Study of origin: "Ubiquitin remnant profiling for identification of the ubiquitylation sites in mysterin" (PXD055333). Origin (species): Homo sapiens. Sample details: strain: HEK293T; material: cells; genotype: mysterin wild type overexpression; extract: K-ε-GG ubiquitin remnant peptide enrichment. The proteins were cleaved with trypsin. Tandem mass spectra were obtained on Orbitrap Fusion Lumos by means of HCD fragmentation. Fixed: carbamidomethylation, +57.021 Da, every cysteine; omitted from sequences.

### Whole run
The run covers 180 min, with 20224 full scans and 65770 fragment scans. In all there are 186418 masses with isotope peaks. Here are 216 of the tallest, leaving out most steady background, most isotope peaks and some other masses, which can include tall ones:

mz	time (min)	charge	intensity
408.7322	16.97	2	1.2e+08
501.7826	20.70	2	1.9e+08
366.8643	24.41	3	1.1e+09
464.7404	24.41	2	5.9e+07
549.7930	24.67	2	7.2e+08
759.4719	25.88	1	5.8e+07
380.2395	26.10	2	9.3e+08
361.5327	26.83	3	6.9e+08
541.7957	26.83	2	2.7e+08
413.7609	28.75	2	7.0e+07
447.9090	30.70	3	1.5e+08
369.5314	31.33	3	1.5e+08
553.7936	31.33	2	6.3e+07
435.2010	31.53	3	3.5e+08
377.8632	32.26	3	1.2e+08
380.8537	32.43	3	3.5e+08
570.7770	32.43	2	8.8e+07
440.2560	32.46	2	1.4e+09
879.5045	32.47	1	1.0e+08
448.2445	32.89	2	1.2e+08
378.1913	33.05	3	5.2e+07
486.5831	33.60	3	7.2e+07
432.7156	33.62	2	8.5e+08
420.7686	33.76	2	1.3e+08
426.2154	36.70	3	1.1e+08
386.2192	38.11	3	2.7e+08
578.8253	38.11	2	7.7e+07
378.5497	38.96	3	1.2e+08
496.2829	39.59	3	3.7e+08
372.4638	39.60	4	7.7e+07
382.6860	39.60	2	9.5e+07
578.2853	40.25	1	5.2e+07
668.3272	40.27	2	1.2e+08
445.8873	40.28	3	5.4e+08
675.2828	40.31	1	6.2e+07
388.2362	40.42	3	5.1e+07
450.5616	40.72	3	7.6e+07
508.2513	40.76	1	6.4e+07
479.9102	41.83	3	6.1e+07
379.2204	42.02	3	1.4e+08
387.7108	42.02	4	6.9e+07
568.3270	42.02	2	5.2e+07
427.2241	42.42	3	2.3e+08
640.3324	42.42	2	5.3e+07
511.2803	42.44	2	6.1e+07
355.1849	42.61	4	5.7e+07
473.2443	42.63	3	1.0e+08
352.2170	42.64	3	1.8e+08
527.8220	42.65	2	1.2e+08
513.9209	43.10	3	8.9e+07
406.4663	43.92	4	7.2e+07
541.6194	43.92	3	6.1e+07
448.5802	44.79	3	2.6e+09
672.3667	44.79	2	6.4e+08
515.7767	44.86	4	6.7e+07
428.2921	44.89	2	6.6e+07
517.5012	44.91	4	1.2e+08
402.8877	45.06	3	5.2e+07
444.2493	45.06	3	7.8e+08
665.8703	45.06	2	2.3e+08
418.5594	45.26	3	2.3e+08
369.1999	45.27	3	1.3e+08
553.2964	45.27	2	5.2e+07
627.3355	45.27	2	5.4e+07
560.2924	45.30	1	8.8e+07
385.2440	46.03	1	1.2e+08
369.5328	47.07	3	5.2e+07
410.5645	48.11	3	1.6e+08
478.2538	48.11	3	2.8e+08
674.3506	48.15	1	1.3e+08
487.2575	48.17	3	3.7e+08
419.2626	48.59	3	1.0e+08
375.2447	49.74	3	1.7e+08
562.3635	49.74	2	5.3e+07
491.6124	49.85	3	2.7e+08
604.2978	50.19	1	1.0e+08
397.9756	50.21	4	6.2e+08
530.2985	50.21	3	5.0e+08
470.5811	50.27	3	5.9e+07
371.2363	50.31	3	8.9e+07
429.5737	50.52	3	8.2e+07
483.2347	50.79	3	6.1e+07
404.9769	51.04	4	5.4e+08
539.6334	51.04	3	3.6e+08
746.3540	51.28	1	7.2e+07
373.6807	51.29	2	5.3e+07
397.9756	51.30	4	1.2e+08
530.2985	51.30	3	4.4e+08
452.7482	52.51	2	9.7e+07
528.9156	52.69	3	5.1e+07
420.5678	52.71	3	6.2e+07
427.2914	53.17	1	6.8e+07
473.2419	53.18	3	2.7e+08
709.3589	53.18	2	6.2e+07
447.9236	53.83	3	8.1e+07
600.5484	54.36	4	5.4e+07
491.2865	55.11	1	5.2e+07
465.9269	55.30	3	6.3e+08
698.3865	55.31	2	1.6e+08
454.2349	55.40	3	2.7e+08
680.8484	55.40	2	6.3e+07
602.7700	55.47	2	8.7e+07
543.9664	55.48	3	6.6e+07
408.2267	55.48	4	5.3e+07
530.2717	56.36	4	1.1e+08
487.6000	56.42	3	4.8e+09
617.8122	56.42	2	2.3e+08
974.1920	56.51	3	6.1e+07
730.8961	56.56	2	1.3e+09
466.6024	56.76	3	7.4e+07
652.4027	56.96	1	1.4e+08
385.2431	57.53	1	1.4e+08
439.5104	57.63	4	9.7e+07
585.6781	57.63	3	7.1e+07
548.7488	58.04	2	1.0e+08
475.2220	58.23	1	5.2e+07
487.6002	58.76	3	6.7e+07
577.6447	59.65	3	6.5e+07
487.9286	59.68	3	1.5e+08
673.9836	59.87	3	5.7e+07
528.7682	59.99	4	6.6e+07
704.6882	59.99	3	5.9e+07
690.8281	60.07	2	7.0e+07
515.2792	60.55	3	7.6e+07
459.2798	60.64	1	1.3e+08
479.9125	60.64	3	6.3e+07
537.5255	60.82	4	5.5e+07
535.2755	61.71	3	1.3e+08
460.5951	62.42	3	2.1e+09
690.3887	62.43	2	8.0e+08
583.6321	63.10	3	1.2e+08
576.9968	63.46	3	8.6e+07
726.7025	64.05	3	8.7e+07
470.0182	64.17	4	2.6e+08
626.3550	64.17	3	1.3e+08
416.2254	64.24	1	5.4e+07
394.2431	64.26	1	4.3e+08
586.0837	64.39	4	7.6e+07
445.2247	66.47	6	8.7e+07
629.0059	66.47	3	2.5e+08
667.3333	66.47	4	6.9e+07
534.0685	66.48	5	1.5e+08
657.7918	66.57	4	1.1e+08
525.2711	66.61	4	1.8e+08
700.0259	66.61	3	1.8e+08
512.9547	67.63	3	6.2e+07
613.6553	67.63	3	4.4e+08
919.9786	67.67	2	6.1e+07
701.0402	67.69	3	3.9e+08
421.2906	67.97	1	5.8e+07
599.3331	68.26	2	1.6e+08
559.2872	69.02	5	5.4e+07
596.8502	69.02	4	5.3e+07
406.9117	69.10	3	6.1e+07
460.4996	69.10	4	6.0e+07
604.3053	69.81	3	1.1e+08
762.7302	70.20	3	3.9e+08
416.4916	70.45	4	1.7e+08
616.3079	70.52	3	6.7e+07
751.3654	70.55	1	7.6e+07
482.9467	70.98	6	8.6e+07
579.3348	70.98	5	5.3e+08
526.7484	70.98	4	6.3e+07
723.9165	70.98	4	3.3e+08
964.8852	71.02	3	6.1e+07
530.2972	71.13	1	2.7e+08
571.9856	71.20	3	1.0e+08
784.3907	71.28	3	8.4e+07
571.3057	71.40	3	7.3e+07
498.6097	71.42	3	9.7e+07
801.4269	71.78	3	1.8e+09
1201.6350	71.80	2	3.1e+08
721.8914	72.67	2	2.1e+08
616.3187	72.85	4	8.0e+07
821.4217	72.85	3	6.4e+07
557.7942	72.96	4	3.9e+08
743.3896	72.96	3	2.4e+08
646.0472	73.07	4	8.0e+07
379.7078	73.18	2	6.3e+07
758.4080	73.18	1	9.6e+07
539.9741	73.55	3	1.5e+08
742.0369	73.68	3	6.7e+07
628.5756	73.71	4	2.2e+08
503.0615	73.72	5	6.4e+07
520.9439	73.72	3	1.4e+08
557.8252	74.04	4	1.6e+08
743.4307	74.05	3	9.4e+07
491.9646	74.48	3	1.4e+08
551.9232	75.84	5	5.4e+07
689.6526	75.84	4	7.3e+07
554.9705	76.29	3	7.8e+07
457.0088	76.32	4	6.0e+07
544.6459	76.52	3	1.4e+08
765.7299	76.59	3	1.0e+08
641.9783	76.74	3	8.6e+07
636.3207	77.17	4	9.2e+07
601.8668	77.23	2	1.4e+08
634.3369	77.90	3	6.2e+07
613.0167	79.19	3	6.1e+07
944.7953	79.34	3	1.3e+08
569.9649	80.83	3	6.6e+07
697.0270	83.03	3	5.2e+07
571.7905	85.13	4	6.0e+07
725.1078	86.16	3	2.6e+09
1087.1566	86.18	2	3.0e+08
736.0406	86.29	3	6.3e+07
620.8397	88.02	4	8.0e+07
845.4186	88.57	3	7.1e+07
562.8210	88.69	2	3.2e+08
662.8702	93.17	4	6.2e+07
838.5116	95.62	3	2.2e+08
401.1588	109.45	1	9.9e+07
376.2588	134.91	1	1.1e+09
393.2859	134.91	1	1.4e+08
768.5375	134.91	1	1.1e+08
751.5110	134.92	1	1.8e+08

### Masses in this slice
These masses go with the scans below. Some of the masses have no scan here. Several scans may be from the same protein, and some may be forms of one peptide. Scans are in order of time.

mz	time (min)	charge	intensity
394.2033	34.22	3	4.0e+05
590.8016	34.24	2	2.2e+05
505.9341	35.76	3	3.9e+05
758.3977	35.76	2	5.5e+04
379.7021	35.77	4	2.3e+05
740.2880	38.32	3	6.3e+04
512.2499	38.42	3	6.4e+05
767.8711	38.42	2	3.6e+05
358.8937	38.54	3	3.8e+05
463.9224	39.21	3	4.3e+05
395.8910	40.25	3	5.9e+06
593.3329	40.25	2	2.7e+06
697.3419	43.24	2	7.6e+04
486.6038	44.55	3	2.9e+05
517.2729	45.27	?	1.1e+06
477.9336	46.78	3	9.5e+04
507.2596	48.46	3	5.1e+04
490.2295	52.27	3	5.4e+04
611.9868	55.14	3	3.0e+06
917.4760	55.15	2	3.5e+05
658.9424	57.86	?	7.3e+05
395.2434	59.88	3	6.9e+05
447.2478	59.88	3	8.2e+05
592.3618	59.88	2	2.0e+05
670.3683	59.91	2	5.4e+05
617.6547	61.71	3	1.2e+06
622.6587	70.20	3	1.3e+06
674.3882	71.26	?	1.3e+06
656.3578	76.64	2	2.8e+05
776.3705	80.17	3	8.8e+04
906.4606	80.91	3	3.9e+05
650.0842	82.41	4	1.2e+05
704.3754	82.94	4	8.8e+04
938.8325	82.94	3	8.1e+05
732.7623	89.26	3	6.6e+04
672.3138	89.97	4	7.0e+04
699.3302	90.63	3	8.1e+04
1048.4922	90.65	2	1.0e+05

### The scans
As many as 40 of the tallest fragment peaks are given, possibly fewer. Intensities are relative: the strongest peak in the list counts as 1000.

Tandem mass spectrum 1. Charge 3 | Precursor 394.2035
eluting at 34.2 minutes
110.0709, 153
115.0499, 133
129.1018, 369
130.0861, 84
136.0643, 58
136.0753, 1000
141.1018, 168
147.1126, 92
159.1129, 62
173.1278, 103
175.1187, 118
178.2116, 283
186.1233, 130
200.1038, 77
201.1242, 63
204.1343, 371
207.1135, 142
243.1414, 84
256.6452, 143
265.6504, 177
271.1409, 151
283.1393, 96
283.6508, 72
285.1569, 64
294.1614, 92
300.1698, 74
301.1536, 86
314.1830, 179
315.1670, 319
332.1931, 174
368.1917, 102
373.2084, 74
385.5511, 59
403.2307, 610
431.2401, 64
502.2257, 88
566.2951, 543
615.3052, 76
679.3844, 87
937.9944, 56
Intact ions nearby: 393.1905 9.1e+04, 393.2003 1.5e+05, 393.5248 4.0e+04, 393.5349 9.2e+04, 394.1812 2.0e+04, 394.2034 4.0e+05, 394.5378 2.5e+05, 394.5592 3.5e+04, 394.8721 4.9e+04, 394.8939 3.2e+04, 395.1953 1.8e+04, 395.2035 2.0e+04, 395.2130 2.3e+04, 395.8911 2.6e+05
Assignments: 147.1126 [y1 +K] | 204.1343 [y2 +G] | 332.1931 [y3 +Q] | 403.2307 [y4 +A] | 566.2951 [y5 +Y] | 283.6508 [y5^2+] | 679.3844 [y6 +L] | 300.1698 [b2 +GK(gg)] | 502.2257 [b4 +DS] | 615.3052 [b5 +L] | 129.1018 [y1-18] | 130.0861 [y1-17] | 186.1233 [y2-18] | 314.1830 [y3-18] | 315.1670 [y3-17] | 283.1393 [b2-17] | 173.1278 [SL-28 internal] | 200.1038 [AQ internal] | 201.1242 [SL internal] | 136.0753 [Imm-Y]
Call: GK(gg)DSLYAQGK [99%]
Protein: Large ribosomal subunit protein eL42 (RPL36A, P83881)

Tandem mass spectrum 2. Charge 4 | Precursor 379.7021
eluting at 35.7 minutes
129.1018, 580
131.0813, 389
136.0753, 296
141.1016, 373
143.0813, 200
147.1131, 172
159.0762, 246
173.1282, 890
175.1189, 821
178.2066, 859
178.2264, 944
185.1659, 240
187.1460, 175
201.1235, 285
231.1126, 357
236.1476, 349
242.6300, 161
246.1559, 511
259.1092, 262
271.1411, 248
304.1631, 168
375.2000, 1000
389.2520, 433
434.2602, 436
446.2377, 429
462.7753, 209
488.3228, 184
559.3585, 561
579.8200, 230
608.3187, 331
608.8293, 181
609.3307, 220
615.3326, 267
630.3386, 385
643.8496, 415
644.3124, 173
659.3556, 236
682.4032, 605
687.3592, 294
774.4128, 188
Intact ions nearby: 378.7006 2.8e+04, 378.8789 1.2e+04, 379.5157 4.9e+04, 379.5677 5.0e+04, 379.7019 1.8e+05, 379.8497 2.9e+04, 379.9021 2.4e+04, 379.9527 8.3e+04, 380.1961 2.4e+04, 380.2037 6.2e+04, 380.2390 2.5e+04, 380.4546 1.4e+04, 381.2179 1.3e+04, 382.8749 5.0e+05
Assignments: 175.1189 [y1 +R] | 246.1559 [y2 +A] | 375.2000 [y3 +E] | 643.8496 [y10^2+] | 687.3592 [y11^2+ +S] | 143.0813 [b2 +AA]
Call: AASAAREELK(gg)EAR [99%]
Protein: Lamin-B2 (LMNB2, Q03252)

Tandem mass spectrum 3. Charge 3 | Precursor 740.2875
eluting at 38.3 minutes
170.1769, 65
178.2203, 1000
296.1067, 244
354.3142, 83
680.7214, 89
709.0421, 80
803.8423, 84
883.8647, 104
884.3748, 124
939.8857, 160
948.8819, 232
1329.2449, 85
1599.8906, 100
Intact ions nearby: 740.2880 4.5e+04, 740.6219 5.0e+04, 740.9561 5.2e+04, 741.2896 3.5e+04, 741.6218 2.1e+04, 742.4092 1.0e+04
Assignments: 803.8423 [y12^2+] | 883.8647 [y13^2+ +C] | 939.8857 [y14-17^2+] | 296.1067 [a2]
Call: CYECGEK(gg)GHYAYDCHR [60%] / something unlisted [40%]
Protein: Serine/arginine-rich splicing factor 7 (SRSF7, Q16629), if the peptide is right

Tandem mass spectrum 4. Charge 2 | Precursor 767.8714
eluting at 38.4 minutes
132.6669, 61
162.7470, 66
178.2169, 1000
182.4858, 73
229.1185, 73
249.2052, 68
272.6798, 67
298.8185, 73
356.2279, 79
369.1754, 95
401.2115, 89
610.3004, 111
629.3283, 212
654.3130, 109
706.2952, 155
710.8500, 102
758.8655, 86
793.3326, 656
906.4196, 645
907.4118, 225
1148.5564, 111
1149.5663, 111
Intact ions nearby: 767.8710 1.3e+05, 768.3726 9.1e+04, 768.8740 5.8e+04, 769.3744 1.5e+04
Assignments: 706.2952 [y6] | 793.3326 [y7 +S] | 906.4196 [y8 +L] | 1148.5564 [y9 +K(gg)] | 610.3004 [y10^2+ +A] | 229.1185 [b2 +LD] | 629.3283 [b5 +SAK(gg)] | 369.1754 [b4-18] | 758.8655 [p-18^2+] | 356.2279 [K(gg)L internal] | 1149.5663 [y9 M+1]
Call: LDSAK(gg)LSSDQNDK [99%]
Protein: Lamin-B2 (LMNB2, Q03252)

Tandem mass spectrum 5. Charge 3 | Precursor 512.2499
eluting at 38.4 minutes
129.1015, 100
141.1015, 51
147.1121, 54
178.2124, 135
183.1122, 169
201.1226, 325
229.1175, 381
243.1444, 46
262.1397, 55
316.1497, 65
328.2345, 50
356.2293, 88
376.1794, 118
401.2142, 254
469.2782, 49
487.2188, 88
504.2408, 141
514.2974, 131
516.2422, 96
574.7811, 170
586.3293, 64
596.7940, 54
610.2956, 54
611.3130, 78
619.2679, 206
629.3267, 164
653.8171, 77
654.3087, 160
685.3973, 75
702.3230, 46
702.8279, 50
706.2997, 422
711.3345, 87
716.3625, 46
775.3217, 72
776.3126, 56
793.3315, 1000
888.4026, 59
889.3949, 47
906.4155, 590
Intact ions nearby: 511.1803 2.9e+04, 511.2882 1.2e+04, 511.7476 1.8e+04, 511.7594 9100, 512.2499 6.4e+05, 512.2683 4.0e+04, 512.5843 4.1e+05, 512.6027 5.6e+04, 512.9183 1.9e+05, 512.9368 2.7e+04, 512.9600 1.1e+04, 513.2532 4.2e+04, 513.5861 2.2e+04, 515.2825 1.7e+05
Same neutral mass as scan 4, in a different charge state and at about the same time. The peaks in common include scan 4's b2, b5, y6, y7, y8 and y10^2+.
Assignments: 147.1121 [y1 +K] | 262.1397 [y2 +D] | 376.1794 [y3 +N] | 504.2408 [y4 +Q] | 619.2679 [y5 +D] | 706.2997 [y6 +S] | 793.3315 [y7 +S] | 906.4155 [y8 +L] | 574.7811 [y9^2+ +K(gg)] | 610.2956 [y10^2+ +A] | 653.8171 [y11^2+ +S] | 711.3345 [y12^2+ +D] | 229.1175 [b2 +LD] | 316.1497 [b3 +S] | 629.3267 [b5 +AK(gg)] | 129.1015 [y1-18] | 487.2188 [y4-17] | 775.3217 [y7-18] | 776.3126 [y7-17] | 888.4026 [y8-18] | 889.3949 [y8-17] | 702.3230 [y12-18^2+] | 611.3130 [b5-18] | 201.1226 [a2] | 328.2345 [K(gg)L-28 internal] | 356.2293 [K(gg)L internal] | 401.2142 [SAK(gg) internal] | 514.2974 [SAK(gg)L internal] | 516.2422 [DSAK(gg) internal] | 702.8279 [y12-18^2+ M+1]
Call: LDSAK(gg)LSSDQNDK [99%]
Protein: Lamin-B2 (LMNB2, Q03252)

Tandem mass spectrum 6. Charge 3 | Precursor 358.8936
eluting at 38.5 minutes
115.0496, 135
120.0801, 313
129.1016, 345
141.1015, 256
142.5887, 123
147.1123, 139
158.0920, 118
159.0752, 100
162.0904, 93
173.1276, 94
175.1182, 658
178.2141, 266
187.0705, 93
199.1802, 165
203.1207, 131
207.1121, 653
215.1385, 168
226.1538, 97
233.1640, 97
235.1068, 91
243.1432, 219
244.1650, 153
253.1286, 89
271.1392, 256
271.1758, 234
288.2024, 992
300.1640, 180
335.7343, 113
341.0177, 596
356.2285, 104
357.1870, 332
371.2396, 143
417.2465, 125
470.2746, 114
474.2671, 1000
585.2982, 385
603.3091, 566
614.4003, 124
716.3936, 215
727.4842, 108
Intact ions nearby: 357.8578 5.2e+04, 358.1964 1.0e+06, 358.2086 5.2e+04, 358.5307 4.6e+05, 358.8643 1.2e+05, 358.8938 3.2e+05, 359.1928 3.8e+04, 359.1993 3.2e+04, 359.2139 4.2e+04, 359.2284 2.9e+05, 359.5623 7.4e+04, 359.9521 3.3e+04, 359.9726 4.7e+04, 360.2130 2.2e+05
Assignments: none
Call: unknown

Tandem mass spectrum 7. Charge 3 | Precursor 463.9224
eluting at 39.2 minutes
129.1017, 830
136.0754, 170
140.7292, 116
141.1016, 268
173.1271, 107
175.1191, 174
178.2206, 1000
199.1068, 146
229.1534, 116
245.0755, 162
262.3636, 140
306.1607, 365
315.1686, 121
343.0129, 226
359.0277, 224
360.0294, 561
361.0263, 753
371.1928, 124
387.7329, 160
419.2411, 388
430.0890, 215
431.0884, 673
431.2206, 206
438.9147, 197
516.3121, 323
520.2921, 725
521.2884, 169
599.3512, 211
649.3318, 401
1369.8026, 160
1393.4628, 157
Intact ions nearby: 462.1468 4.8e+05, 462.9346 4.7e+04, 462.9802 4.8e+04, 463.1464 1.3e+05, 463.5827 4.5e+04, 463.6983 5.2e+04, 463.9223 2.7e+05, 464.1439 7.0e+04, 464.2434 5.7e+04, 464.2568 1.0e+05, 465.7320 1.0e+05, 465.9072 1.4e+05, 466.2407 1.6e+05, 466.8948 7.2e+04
Assignments: 175.1191 [y1 +R] | 306.1607 [y2 +M] | 419.2411 [y3 +L] | 520.2921 [y4 +T] | 649.3318 [y5 +E] | 371.1928 [QLE internal]
Call: KQLEK(gg)ETLMR [98%]
Protein: Lamin-B2 (LMNB2, Q03252)

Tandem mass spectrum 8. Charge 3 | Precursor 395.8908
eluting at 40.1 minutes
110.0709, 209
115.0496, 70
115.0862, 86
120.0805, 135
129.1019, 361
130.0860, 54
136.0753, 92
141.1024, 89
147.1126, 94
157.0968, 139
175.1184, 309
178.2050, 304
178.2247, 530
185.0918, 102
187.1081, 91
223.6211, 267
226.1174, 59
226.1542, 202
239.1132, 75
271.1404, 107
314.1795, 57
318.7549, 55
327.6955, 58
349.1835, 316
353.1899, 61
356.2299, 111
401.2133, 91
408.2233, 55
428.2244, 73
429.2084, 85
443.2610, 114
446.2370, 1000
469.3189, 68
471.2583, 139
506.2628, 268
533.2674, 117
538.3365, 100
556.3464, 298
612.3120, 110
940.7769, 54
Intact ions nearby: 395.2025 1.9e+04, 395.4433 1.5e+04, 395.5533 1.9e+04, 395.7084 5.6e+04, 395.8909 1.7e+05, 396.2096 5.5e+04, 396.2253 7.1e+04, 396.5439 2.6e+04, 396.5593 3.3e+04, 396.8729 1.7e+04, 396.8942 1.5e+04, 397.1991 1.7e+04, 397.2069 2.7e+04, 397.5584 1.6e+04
Assignments: 175.1184 [y1 +R] | 349.1835 [y3 +SS] | 446.2370 [y4 +P] | 223.6211 [y4^2+] | 533.2674 [y5 +S] | 356.2299 [b2 +LK(gg)] | 469.3189 [b3 +L] | 556.3464 [b4 +S] | 428.2244 [y4-18] | 429.2084 [y4-17] | 612.3120 [y6-18] | 226.1542 [b3-18^2+] | 538.3365 [b4-18] | 157.0968 [SP-28 internal] | 185.0918 [SP internal] | 443.2610 [K(gg)LS internal]
Call: LK(gg)LSPSPSSR [99%]
Protein: Lamin-B2 (LMNB2, Q03252) (or a close relative)

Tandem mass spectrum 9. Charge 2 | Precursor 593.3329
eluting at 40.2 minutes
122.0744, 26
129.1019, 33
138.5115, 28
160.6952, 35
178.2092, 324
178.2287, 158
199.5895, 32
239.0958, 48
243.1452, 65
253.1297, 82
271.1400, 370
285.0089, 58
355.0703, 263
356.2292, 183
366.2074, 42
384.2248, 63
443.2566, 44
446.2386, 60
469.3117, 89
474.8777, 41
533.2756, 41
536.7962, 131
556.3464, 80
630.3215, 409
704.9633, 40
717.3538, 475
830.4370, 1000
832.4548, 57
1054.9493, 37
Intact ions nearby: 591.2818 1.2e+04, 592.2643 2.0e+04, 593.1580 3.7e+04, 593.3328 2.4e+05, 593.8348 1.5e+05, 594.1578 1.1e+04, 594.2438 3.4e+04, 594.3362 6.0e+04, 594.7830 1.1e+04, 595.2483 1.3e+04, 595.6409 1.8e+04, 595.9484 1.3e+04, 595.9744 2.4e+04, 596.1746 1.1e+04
Same neutral mass as scan 8, in a different charge state and at about the same time. Recurring here: scan 8's b2, b3, b4, y4 and y5.
Assignments: 446.2386 [y4] | 533.2756 [y5 +S] | 630.3215 [y6 +P] | 717.3538 [y7 +S] | 830.4370 [y8 +L] | 536.7962 [y9^2+ +K(gg)] | 356.2292 [b2 +LK(gg)] | 469.3117 [b3 +L] | 556.3464 [b4 +S]
Call: LK(gg)LSPSPSSR [99%]
Protein: Lamin-B2 (LMNB2, Q03252) (or a close relative)

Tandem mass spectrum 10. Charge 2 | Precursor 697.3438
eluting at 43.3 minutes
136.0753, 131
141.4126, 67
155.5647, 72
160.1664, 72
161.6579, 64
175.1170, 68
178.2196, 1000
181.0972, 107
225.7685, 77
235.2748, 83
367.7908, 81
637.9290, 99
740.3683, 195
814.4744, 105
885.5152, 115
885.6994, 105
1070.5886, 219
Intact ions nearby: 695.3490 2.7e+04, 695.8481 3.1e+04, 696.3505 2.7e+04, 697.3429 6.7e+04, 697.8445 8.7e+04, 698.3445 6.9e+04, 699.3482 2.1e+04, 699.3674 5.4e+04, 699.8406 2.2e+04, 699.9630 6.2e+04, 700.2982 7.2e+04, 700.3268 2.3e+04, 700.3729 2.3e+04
Assignments: 175.1170 [y1 +R] | 814.4744 [y5] | 885.5152 [y6 +A] | 1070.5886 [y8 +AN] | 136.0753 [Imm-Y]
Call: YCANAFK(gg)LHR [90%]
Protein: ATP-binding cassette sub-family E member 1 (ABCE1, P61221)

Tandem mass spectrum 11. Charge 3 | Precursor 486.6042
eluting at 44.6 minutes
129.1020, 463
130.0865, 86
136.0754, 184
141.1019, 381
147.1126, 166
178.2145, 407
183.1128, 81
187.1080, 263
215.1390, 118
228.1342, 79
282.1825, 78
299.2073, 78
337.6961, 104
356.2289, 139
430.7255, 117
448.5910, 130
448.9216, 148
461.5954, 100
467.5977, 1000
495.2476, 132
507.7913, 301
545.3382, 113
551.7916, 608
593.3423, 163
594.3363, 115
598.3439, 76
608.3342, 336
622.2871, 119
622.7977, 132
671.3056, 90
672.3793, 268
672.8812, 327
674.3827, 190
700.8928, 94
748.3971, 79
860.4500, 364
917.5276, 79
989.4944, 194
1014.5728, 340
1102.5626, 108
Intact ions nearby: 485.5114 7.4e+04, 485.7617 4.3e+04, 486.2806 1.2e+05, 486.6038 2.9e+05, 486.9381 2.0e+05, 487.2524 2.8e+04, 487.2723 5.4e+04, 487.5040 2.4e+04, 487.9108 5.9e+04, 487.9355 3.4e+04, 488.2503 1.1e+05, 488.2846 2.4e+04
Assignments: 147.1126 [y1 +K] | 545.3382 [y4 +ERL] | 674.3827 [y5 +E] | 337.6961 [y5^2+] | 860.4500 [y7 +GE] | 430.7255 [y7^2+] | 989.4944 [y8 +E] | 495.2476 [y8^2+] | 1102.5626 [y9 +L] | 551.7916 [y9^2+] | 608.3342 [y10^2+ +L] | 356.2289 [b2 +K(gg)L] | 129.1020 [y1-18] | 130.0865 [y1-17]
Call: K(gg)LLEGEEERLK [99%]
Protein: Lamin-B2 (LMNB2, Q03252) (or a close relative)

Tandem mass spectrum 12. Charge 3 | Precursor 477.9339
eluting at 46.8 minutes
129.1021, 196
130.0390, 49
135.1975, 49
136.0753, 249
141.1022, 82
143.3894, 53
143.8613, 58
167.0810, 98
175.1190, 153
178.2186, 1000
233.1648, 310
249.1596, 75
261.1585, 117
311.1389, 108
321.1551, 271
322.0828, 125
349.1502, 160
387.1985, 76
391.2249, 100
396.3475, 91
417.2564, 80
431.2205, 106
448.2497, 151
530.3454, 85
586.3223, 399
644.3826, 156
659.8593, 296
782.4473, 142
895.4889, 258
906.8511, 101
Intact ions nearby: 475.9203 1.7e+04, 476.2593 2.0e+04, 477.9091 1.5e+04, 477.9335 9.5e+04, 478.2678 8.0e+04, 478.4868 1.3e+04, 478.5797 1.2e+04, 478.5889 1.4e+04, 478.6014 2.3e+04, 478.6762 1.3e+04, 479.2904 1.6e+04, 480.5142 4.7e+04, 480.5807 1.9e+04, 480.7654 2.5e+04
Assignments: 175.1190 [y1 +R] | 417.2564 [y2 +K(gg)] | 530.3454 [y3 +I] | 644.3826 [y4 +N] | 391.2249 [y5^2+ +H] | 895.4889 [y6 +N] | 448.2497 [y6^2+] | 586.3223 [y8^2+ +YI] | 659.8593 [y9^2+ +F] | 261.1585 [b2 +IF] | 233.1648 [a2] | 311.1389 [FY internal] | 136.0753 [Imm-Y]
Call: IFYINHNIK(gg)R [99%]
Protein: E3 ubiquitin-protein ligase NEDD4 (NEDD4, P46934)

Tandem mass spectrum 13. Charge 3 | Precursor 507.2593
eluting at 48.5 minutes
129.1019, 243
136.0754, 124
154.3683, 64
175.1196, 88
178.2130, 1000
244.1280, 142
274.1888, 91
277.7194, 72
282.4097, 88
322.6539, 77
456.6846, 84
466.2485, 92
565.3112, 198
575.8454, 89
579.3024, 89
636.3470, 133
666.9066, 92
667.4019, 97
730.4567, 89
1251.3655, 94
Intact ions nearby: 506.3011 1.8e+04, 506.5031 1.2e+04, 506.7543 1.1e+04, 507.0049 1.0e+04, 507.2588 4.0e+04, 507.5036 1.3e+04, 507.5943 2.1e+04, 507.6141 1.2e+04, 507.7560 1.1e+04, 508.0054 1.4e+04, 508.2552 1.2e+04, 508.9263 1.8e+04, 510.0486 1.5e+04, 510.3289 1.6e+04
Assignments: 175.1196 [y1 +R] | 466.2485 [y3 +QY] | 565.3112 [y4 +V] | 636.3470 [y5 +A] | 244.1280 [b2 +KD] | 136.0754 [Imm-Y]
Call: KDPK(gg)DWAVQYR [98%]
Protein: Trophinin (TRO, Q12816)

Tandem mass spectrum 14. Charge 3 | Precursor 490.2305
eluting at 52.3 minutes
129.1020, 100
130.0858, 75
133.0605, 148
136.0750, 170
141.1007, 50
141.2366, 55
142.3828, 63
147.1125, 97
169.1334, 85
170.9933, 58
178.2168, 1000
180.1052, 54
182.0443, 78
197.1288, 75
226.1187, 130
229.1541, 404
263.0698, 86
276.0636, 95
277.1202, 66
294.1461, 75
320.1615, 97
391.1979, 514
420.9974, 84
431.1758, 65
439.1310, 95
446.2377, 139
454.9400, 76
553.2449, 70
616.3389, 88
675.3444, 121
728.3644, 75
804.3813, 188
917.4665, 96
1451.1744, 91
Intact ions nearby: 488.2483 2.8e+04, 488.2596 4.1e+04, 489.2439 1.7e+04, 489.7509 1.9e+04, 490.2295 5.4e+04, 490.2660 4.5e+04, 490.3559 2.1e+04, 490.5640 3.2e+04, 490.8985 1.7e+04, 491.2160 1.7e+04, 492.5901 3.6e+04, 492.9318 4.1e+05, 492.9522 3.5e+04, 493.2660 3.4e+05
Assignments: 675.3444 [y4] | 804.3813 [y5 +E] | 917.4665 [y6 +L] | 276.0636 [b2 +DC] | 439.1310 [b3 +Y] | 136.0750 [Imm-Y]
Call: DCYLLEEK(gg)ER [85%] / something unlisted [15%]
Protein: Afadin- and alpha-actinin-binding protein (SSX2IP, Q9Y2D8)

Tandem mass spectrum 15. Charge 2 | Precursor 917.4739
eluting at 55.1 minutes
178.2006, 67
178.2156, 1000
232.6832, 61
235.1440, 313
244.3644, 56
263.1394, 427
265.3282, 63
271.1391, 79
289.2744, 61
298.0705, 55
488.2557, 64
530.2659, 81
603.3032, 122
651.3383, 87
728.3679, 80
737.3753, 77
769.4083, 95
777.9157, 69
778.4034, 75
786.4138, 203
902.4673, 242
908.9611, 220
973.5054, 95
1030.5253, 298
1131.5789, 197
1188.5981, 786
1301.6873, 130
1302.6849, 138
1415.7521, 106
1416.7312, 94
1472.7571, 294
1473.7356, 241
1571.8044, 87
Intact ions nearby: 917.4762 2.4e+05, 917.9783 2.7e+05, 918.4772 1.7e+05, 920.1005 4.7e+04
Assignments: 603.3032 [y5] | 902.4673 [y7 +GK(gg)] | 973.5054 [y8 +A] | 1030.5253 [y9 +G] | 1131.5789 [y10 +T] | 1188.5981 [y11 +G] | 1301.6873 [y12 +L] | 651.3383 [y12^2+] | 1472.7571 [y14 +GN] | 1571.8044 [y15 +V] | 786.4138 [y15^2+] | 263.1394 [b2 +VY] | 728.3679 [y14-17^2+] | 235.1440 [a2] | 908.9611 [p-17^2+] | 271.1391 [VGN internal] | 1302.6849 [y12 M+1]
Call: VYVGNLGTGAGK(gg)GELER [99%]
Protein: Serine/arginine-rich splicing factor 7 (SRSF7, Q16629)

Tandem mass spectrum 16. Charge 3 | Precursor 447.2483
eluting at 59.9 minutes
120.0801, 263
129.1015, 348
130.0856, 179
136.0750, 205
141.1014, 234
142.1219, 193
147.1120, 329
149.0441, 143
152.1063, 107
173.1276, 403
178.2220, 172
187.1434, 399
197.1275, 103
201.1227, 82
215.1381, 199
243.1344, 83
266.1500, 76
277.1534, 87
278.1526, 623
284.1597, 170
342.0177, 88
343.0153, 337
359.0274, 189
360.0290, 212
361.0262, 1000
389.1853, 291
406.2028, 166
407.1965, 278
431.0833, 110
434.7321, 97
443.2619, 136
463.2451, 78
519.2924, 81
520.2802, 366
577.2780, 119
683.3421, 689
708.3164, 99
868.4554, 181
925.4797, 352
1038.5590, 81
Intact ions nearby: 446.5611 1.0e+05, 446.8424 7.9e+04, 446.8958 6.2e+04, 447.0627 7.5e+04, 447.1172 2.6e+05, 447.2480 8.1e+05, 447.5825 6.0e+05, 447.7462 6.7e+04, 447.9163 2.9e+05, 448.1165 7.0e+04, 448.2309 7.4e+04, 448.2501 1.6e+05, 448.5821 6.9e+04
Assignments: 147.1120 [y1 +K] | 278.1526 [y2 +M] | 407.1965 [y3 +E] | 520.2802 [y4 +L] | 683.3421 [y5 +Y] | 925.4797 [y6 +K(gg)] | 463.2451 [y6^2+] | 1038.5590 [y7 +L] | 215.1381 [b2 +LT] | 129.1015 [y1-18] | 130.0856 [y1-17] | 389.1853 [y3-18] | 197.1275 [b2-18] | 284.1597 [b3-18] | 187.1434 [a2] | 173.1276 [SL-28 internal] | 201.1227 [SL internal] | 243.1344 [LE internal] | 277.1534 [YL internal] | 443.2619 [SLK(gg) internal] | 519.2924 [LK(gg)Y internal] | 136.0750 [Imm-Y]
Call: LTSLK(gg)YLEMK [99%]
Protein: Biogenesis of lysosome-related organelles complex 1 subunit 2 (BLOC1S2, Q6QNY1)

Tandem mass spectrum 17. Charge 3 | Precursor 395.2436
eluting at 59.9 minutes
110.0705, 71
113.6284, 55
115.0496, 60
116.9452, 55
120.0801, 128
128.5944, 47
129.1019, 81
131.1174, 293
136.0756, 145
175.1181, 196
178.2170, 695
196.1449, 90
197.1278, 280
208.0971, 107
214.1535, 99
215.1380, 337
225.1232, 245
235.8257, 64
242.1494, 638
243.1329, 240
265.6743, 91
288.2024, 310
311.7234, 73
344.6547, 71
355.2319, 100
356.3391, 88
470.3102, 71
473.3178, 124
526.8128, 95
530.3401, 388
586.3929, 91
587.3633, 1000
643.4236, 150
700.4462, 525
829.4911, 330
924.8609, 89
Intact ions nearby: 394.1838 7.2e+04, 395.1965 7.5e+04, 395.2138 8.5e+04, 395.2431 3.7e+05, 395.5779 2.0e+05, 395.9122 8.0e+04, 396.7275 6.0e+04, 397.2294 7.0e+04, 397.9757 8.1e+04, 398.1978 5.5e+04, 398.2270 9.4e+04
Assignments: 175.1181 [y1 +R] | 288.2024 [y2 +L] | 530.3401 [y3 +K(gg)] | 265.6743 [y3^2+] | 587.3633 [y4 +G] | 700.4462 [y5 +I] | 829.4911 [y6 +E] | 242.1494 [b2 +LQ] | 355.2319 [b3 +I] | 526.8128 [y8-18^2+] | 225.1232 [b2-17] | 214.1535 [a2] | 215.1380 [IE-28 internal] | 243.1329 [IE internal]
Call: LQIEIGK(gg)LR [99%]
Protein: Lamin-B2 (LMNB2, Q03252)

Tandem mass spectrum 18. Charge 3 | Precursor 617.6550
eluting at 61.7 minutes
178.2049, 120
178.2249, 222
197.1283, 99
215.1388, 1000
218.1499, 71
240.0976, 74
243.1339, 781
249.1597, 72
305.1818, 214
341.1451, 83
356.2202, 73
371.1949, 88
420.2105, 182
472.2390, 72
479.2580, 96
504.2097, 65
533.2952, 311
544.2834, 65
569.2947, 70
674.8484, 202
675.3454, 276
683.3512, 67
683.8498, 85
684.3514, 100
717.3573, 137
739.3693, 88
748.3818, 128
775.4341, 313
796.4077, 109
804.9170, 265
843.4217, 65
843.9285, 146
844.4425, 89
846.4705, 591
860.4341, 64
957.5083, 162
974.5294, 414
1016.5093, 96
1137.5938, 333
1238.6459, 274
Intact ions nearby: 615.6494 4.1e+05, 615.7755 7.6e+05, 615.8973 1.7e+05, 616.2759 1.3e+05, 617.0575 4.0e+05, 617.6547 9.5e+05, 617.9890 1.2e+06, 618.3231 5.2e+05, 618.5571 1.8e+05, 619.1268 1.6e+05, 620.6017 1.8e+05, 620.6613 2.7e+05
Assignments: 218.1499 [y2 +AK] | 305.1818 [y3 +S] | 420.2105 [y4 +D] | 533.2952 [y5 +L] | 775.4341 [y6 +K(gg)] | 846.4705 [y7 +A] | 974.5294 [y8 +Q] | 1137.5938 [y9 +Y] | 569.2947 [y9^2+] | 1238.6459 [y10 +T] | 683.8498 [y11^2+ +Q] | 748.3818 [y12^2+ +E] | 804.9170 [y13^2+ +L] | 243.1339 [b2 +LE] | 356.2202 [b3 +L] | 957.5083 [y8-17] | 479.2580 [y8-17^2+] | 674.8484 [y11-18^2+] | 675.3454 [y11-17^2+] | 739.3693 [y12-18^2+] | 796.4077 [y13-17^2+] | 860.4341 [y14-18^2+] | 843.9285 [b14-18^2+] | 215.1388 [a2] | 371.1949 [LEQ internal] | 472.2390 [LEQT internal] | 684.3514 [y11^2+ M+1]
Call: LELEQTYQAK(gg)LDSAK [99%]
Protein: Lamin-B2 (LMNB2, Q03252)

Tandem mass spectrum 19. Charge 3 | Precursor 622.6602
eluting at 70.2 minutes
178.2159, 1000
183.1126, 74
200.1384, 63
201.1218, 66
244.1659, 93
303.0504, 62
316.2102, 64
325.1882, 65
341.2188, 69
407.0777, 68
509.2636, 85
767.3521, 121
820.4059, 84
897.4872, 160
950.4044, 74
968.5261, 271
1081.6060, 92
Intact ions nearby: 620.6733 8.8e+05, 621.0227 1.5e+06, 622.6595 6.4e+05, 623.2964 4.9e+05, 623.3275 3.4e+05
Assignments: 244.1659 [y2 +PK] | 897.4872 [y6] | 968.5261 [y7 +A] | 1081.6060 [y8 +I] | 341.2188 [b3 +QVL] | 767.3521 [b7-18] | 200.1384 [a2]
Call: QVLEGEEIAYK(gg)FTPK [90%]
Protein: Lamin-B2 (LMNB2, Q03252)

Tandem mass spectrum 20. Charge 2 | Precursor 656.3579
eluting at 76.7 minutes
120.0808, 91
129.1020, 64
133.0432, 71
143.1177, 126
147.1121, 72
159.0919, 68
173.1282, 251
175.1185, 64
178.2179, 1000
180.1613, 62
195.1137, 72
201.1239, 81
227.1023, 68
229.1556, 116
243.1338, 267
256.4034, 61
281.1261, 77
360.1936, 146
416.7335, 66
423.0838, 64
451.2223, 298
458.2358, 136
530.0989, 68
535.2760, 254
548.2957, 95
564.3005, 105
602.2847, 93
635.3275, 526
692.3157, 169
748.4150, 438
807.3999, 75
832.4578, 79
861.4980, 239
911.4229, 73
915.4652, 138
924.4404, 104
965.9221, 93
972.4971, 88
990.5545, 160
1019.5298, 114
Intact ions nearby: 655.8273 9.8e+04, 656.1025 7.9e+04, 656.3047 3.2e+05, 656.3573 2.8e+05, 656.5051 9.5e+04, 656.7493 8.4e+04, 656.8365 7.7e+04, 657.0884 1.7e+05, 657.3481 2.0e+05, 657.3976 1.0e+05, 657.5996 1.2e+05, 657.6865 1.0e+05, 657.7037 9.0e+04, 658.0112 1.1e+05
Assignments: 175.1185 [y1 +R] | 548.2957 [y3 +MK(gg)] | 635.3275 [y4 +S] | 748.4150 [y5 +L] | 861.4980 [y6 +L] | 990.5545 [y7 +E] | 451.2223 [b4] | 564.3005 [b5 +L]
Call: (pyro)-QPIELLSMK(gg)R [99%]
Protein: Pre-mRNA-splicing factor SPF27 (BCAS2, O75934)

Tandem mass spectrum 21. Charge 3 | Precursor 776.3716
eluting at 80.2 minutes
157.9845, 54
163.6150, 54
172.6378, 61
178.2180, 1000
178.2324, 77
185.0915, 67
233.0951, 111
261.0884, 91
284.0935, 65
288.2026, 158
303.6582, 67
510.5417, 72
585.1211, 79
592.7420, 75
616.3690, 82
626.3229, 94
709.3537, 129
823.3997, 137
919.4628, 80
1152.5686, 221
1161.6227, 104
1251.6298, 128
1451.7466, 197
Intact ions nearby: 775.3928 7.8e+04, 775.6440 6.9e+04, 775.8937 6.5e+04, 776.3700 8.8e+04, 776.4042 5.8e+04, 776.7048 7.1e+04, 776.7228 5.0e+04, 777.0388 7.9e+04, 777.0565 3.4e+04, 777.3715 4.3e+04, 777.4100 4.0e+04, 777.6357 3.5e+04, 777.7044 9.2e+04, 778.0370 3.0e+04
Assignments: 709.3537 [y5] | 823.3997 [y6 +N] | 1152.5686 [y8 +SK(gg)] | 1251.6298 [y9 +V] | 626.3229 [y9^2+] | 1451.7466 [y11 +SL] | 261.0884 [b2 +EM] | 233.0951 [a2]
Call: EMESNWVSLVSK(gg)NYEIER [90%]
Protein: Pre-mRNA-splicing factor SPF27 (BCAS2, O75934)

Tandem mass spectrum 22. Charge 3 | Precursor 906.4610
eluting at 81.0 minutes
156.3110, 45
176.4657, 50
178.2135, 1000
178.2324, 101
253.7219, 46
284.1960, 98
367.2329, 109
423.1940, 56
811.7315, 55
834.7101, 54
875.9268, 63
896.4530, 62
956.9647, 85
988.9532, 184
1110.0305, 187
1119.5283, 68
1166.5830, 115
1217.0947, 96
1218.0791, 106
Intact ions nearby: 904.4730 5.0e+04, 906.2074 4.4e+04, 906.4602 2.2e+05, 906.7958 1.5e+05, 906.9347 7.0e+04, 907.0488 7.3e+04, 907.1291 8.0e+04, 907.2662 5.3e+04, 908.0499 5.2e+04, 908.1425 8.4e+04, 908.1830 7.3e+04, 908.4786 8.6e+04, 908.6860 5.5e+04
Assignments: none
Call: unassigned

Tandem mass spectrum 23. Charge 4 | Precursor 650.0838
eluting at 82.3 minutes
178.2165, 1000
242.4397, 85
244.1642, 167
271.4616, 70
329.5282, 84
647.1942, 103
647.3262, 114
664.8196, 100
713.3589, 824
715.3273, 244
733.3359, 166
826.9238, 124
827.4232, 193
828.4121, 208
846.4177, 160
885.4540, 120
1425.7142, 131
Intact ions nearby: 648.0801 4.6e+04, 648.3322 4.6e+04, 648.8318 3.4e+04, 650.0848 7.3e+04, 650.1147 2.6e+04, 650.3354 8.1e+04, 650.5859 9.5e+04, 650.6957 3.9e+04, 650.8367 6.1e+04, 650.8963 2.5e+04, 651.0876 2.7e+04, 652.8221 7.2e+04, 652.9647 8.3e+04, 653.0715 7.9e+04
Assignments: 885.4540 [y6] | 1425.7142 [y11] | 713.3589 [y11^2+] | 826.9238 [y13^2+ +NL] | 733.3359 [b7] | 846.4177 [b8 +I] | 715.3273 [b7-18] | 828.4121 [b8-18] | 827.4232 [y13^2+ M+1]
Call: CPFGALSIVNLPSNLEK(gg)ETTHR [90%]
Protein: ATP-binding cassette sub-family E member 1 (ABCE1, P61221)

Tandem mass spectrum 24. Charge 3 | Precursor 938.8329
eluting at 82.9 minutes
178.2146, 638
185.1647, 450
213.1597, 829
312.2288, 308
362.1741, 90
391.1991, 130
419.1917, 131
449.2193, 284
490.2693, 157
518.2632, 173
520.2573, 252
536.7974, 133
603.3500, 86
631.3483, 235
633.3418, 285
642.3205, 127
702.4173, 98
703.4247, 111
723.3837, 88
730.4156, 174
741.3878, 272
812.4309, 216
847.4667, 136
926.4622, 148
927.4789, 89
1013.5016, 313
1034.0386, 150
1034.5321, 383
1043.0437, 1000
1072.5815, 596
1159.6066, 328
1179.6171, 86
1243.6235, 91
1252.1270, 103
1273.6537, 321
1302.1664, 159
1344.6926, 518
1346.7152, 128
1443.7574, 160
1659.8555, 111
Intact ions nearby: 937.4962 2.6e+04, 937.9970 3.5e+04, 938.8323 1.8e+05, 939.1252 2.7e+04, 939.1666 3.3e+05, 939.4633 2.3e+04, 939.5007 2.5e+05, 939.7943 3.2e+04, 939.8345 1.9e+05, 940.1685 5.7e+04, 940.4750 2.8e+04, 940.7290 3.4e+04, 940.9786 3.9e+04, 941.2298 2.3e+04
Assignments: 449.2193 [y4] | 520.2573 [y5 +A] | 633.3418 [y6 +L] | 847.4667 [y8 +TL] | 1072.5815 [y10 +PQ] | 536.7974 [y10^2+] | 1159.6066 [y11 +S] | 1273.6537 [y12 +N] | 1344.6926 [y13 +A] | 1443.7574 [y14 +V] | 1043.0437 [y19^2+] | 1252.1270 [y23^2+] | 213.1597 [b2 +VI] | 312.2288 [b3 +V] | 631.3483 [b6 +FDG] | 730.4156 [b7 +V] | 1034.0386 [y19-18^2+] | 1034.5321 [y19-17^2+] | 1243.6235 [y23-17^2+] | 185.1647 [a2] | 603.3500 [a6] | 702.4173 [a7] | 362.1741 [VFD internal] | 419.1917 [VFDG internal] | 642.3205 [PSK(gg)NT internal] | 741.3878 [PSK(gg)NTV internal]
Call: VIVFDGVPSK(gg)NTVANSPQTLLAGMNK [99%]
Protein: ATP-binding cassette sub-family E member 1 (ABCE1, P61221)

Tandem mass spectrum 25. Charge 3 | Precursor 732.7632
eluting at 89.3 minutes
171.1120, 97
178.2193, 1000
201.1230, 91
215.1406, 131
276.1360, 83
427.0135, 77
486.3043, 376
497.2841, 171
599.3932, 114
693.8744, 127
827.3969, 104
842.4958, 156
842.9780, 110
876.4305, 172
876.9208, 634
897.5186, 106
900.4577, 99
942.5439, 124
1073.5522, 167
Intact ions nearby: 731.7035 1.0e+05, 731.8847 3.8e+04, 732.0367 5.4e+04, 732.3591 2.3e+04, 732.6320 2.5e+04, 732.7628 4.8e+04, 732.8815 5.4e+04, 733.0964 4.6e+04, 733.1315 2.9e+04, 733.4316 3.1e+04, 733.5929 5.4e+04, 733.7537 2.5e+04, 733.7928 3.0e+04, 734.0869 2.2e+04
Assignments: none
Call: unknown

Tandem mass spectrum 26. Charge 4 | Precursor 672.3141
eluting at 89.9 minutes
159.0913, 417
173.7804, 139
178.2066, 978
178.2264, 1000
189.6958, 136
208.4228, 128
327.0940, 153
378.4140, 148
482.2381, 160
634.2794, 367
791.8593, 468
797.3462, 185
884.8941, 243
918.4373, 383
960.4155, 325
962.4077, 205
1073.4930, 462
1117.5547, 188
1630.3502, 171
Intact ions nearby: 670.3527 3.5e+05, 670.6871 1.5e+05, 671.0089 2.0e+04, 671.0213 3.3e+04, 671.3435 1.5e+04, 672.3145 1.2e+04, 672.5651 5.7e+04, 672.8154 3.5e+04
Assignments: 634.2794 [y5] | 797.3462 [y6 +Y] | 960.4155 [y7 +Y] | 1073.4930 [y8 +I] | 791.8593 [y13^2+] | 884.8941 [y14^2+ +W] | 918.4373 [b6] | 159.0913 [Imm-W]
Call: K(gg)NWFDLWSDGHLIYYDDQTR [90%]
Protein: Pleckstrin homology domain-containing family B member 2 (PLEKHB2, Q96CS7)

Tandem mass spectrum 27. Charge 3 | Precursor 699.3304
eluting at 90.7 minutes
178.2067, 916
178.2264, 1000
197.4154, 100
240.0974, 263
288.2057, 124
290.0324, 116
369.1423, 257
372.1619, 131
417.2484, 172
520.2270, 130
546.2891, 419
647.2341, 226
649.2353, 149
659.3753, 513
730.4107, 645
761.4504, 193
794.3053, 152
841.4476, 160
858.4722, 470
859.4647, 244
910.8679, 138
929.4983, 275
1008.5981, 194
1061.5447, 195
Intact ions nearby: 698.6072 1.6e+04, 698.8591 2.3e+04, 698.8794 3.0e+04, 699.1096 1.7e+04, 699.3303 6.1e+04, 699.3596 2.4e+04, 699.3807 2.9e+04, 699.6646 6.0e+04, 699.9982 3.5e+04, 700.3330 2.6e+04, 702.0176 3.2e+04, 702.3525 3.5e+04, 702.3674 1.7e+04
Assignments: 288.2057 [y2 +LR] | 417.2484 [y3 +E] | 546.2891 [y4 +E] | 659.3753 [y5 +L] | 730.4107 [y6 +A] | 858.4722 [y7 +Q] | 929.4983 [y8 +A] | 240.0974 [b2 +(pyro)-QQ] | 369.1423 [b3 +E] | 647.2341 [b5 +YD] | 794.3053 [b6 +F] | 841.4476 [y7-17]
Call: (pyro)-QQEYDFK(gg)MAQALEELR [99%]
Protein: Lamin-B2 (LMNB2, Q03252)

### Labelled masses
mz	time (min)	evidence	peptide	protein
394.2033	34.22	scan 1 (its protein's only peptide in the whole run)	GK(gg)DSLYAQGK	RPL36A (rests on one peptide)
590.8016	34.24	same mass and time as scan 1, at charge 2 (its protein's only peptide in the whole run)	GK(gg)DSLYAQGK	RPL36A (rests on one peptide)
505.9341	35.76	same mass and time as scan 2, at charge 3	AASAAREELK(gg)EAR	LMNB2
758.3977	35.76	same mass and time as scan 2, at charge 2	AASAAREELK(gg)EAR	LMNB2
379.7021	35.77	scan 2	AASAAREELK(gg)EAR	LMNB2
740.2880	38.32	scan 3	CYECGEK(gg)GHYAYDCHR (uncertain)	SRSF7, if the peptide is right
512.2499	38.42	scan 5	LDSAK(gg)LSSDQNDK	LMNB2
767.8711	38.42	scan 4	LDSAK(gg)LSSDQNDK	LMNB2
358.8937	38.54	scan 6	unassigned	-
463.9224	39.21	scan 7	KQLEK(gg)ETLMR	LMNB2
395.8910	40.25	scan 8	LK(gg)LSPSPSSR	LMNB2 (or a close relative)
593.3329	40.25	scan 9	LK(gg)LSPSPSSR	LMNB2 (or a close relative)
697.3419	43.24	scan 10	YCANAFK(gg)LHR	ABCE1
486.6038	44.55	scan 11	K(gg)LLEGEEERLK	LMNB2 (or a close relative)
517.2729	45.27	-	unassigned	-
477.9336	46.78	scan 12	IFYINHNIK(gg)R	NEDD4
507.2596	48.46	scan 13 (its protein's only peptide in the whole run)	KDPK(gg)DWAVQYR	TRO (rests on one peptide)
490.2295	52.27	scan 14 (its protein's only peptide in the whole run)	DCYLLEEK(gg)ER	SSX2IP (rests on one peptide)
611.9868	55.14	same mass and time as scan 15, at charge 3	VYVGNLGTGAGK(gg)GELER	SRSF7
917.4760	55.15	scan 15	VYVGNLGTGAGK(gg)GELER	SRSF7
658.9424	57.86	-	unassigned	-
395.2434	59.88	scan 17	LQIEIGK(gg)LR	LMNB2
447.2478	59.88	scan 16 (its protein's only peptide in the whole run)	LTSLK(gg)YLEMK	BLOC1S2 (rests on one peptide)
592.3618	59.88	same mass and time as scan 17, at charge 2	LQIEIGK(gg)LR	LMNB2
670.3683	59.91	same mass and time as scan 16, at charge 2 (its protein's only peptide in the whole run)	LTSLK(gg)YLEMK	BLOC1S2 (rests on one peptide)
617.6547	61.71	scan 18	LELEQTYQAK(gg)LDSAK	LMNB2
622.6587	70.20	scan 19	QVLEGEEIAYK(gg)FTPK	LMNB2
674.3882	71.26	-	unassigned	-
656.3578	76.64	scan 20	(pyro)-QPIELLSMK(gg)R	BCAS2
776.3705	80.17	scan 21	EMESNWVSLVSK(gg)NYEIER	BCAS2
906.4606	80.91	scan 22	unassigned	-
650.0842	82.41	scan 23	CPFGALSIVNLPSNLEK(gg)ETTHR	ABCE1
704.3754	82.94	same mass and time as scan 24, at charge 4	VIVFDGVPSK(gg)NTVANSPQTLLAGMNK	ABCE1
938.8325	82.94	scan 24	VIVFDGVPSK(gg)NTVANSPQTLLAGMNK	ABCE1
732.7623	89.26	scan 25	unassigned	-
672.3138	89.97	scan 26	K(gg)NWFDLWSDGHLIYYDDQTR	PLEKHB2
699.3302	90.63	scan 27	(pyro)-QQEYDFK(gg)MAQALEELR	LMNB2
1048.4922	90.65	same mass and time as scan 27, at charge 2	(pyro)-QQEYDFK(gg)MAQALEELR	LMNB2

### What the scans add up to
- Scans 2, 4, 5, 7, 8, 9, 11, 17, 18, 19 and 27: 9 peptides of Lamin-B2 (LMNB2, Q03252). These scans cover residues 117-125, 196-205, 249-264, 276-311, 393-411 and 506-520 of its 620 residues. 2 of the peptides could also come from a close relative.
- Scans 10, 23 and 24: 3 peptides of ATP-binding cassette sub-family E member 1 (ABCE1, P61221). These scans cover residues 65-96 and 532-557 of its 599 residues.
- Scans 20 and 21: 2 peptides of Pre-mRNA-splicing factor SPF27 (BCAS2, O75934). These scans cover residues 77-86 and 180-197 of its 225 residues.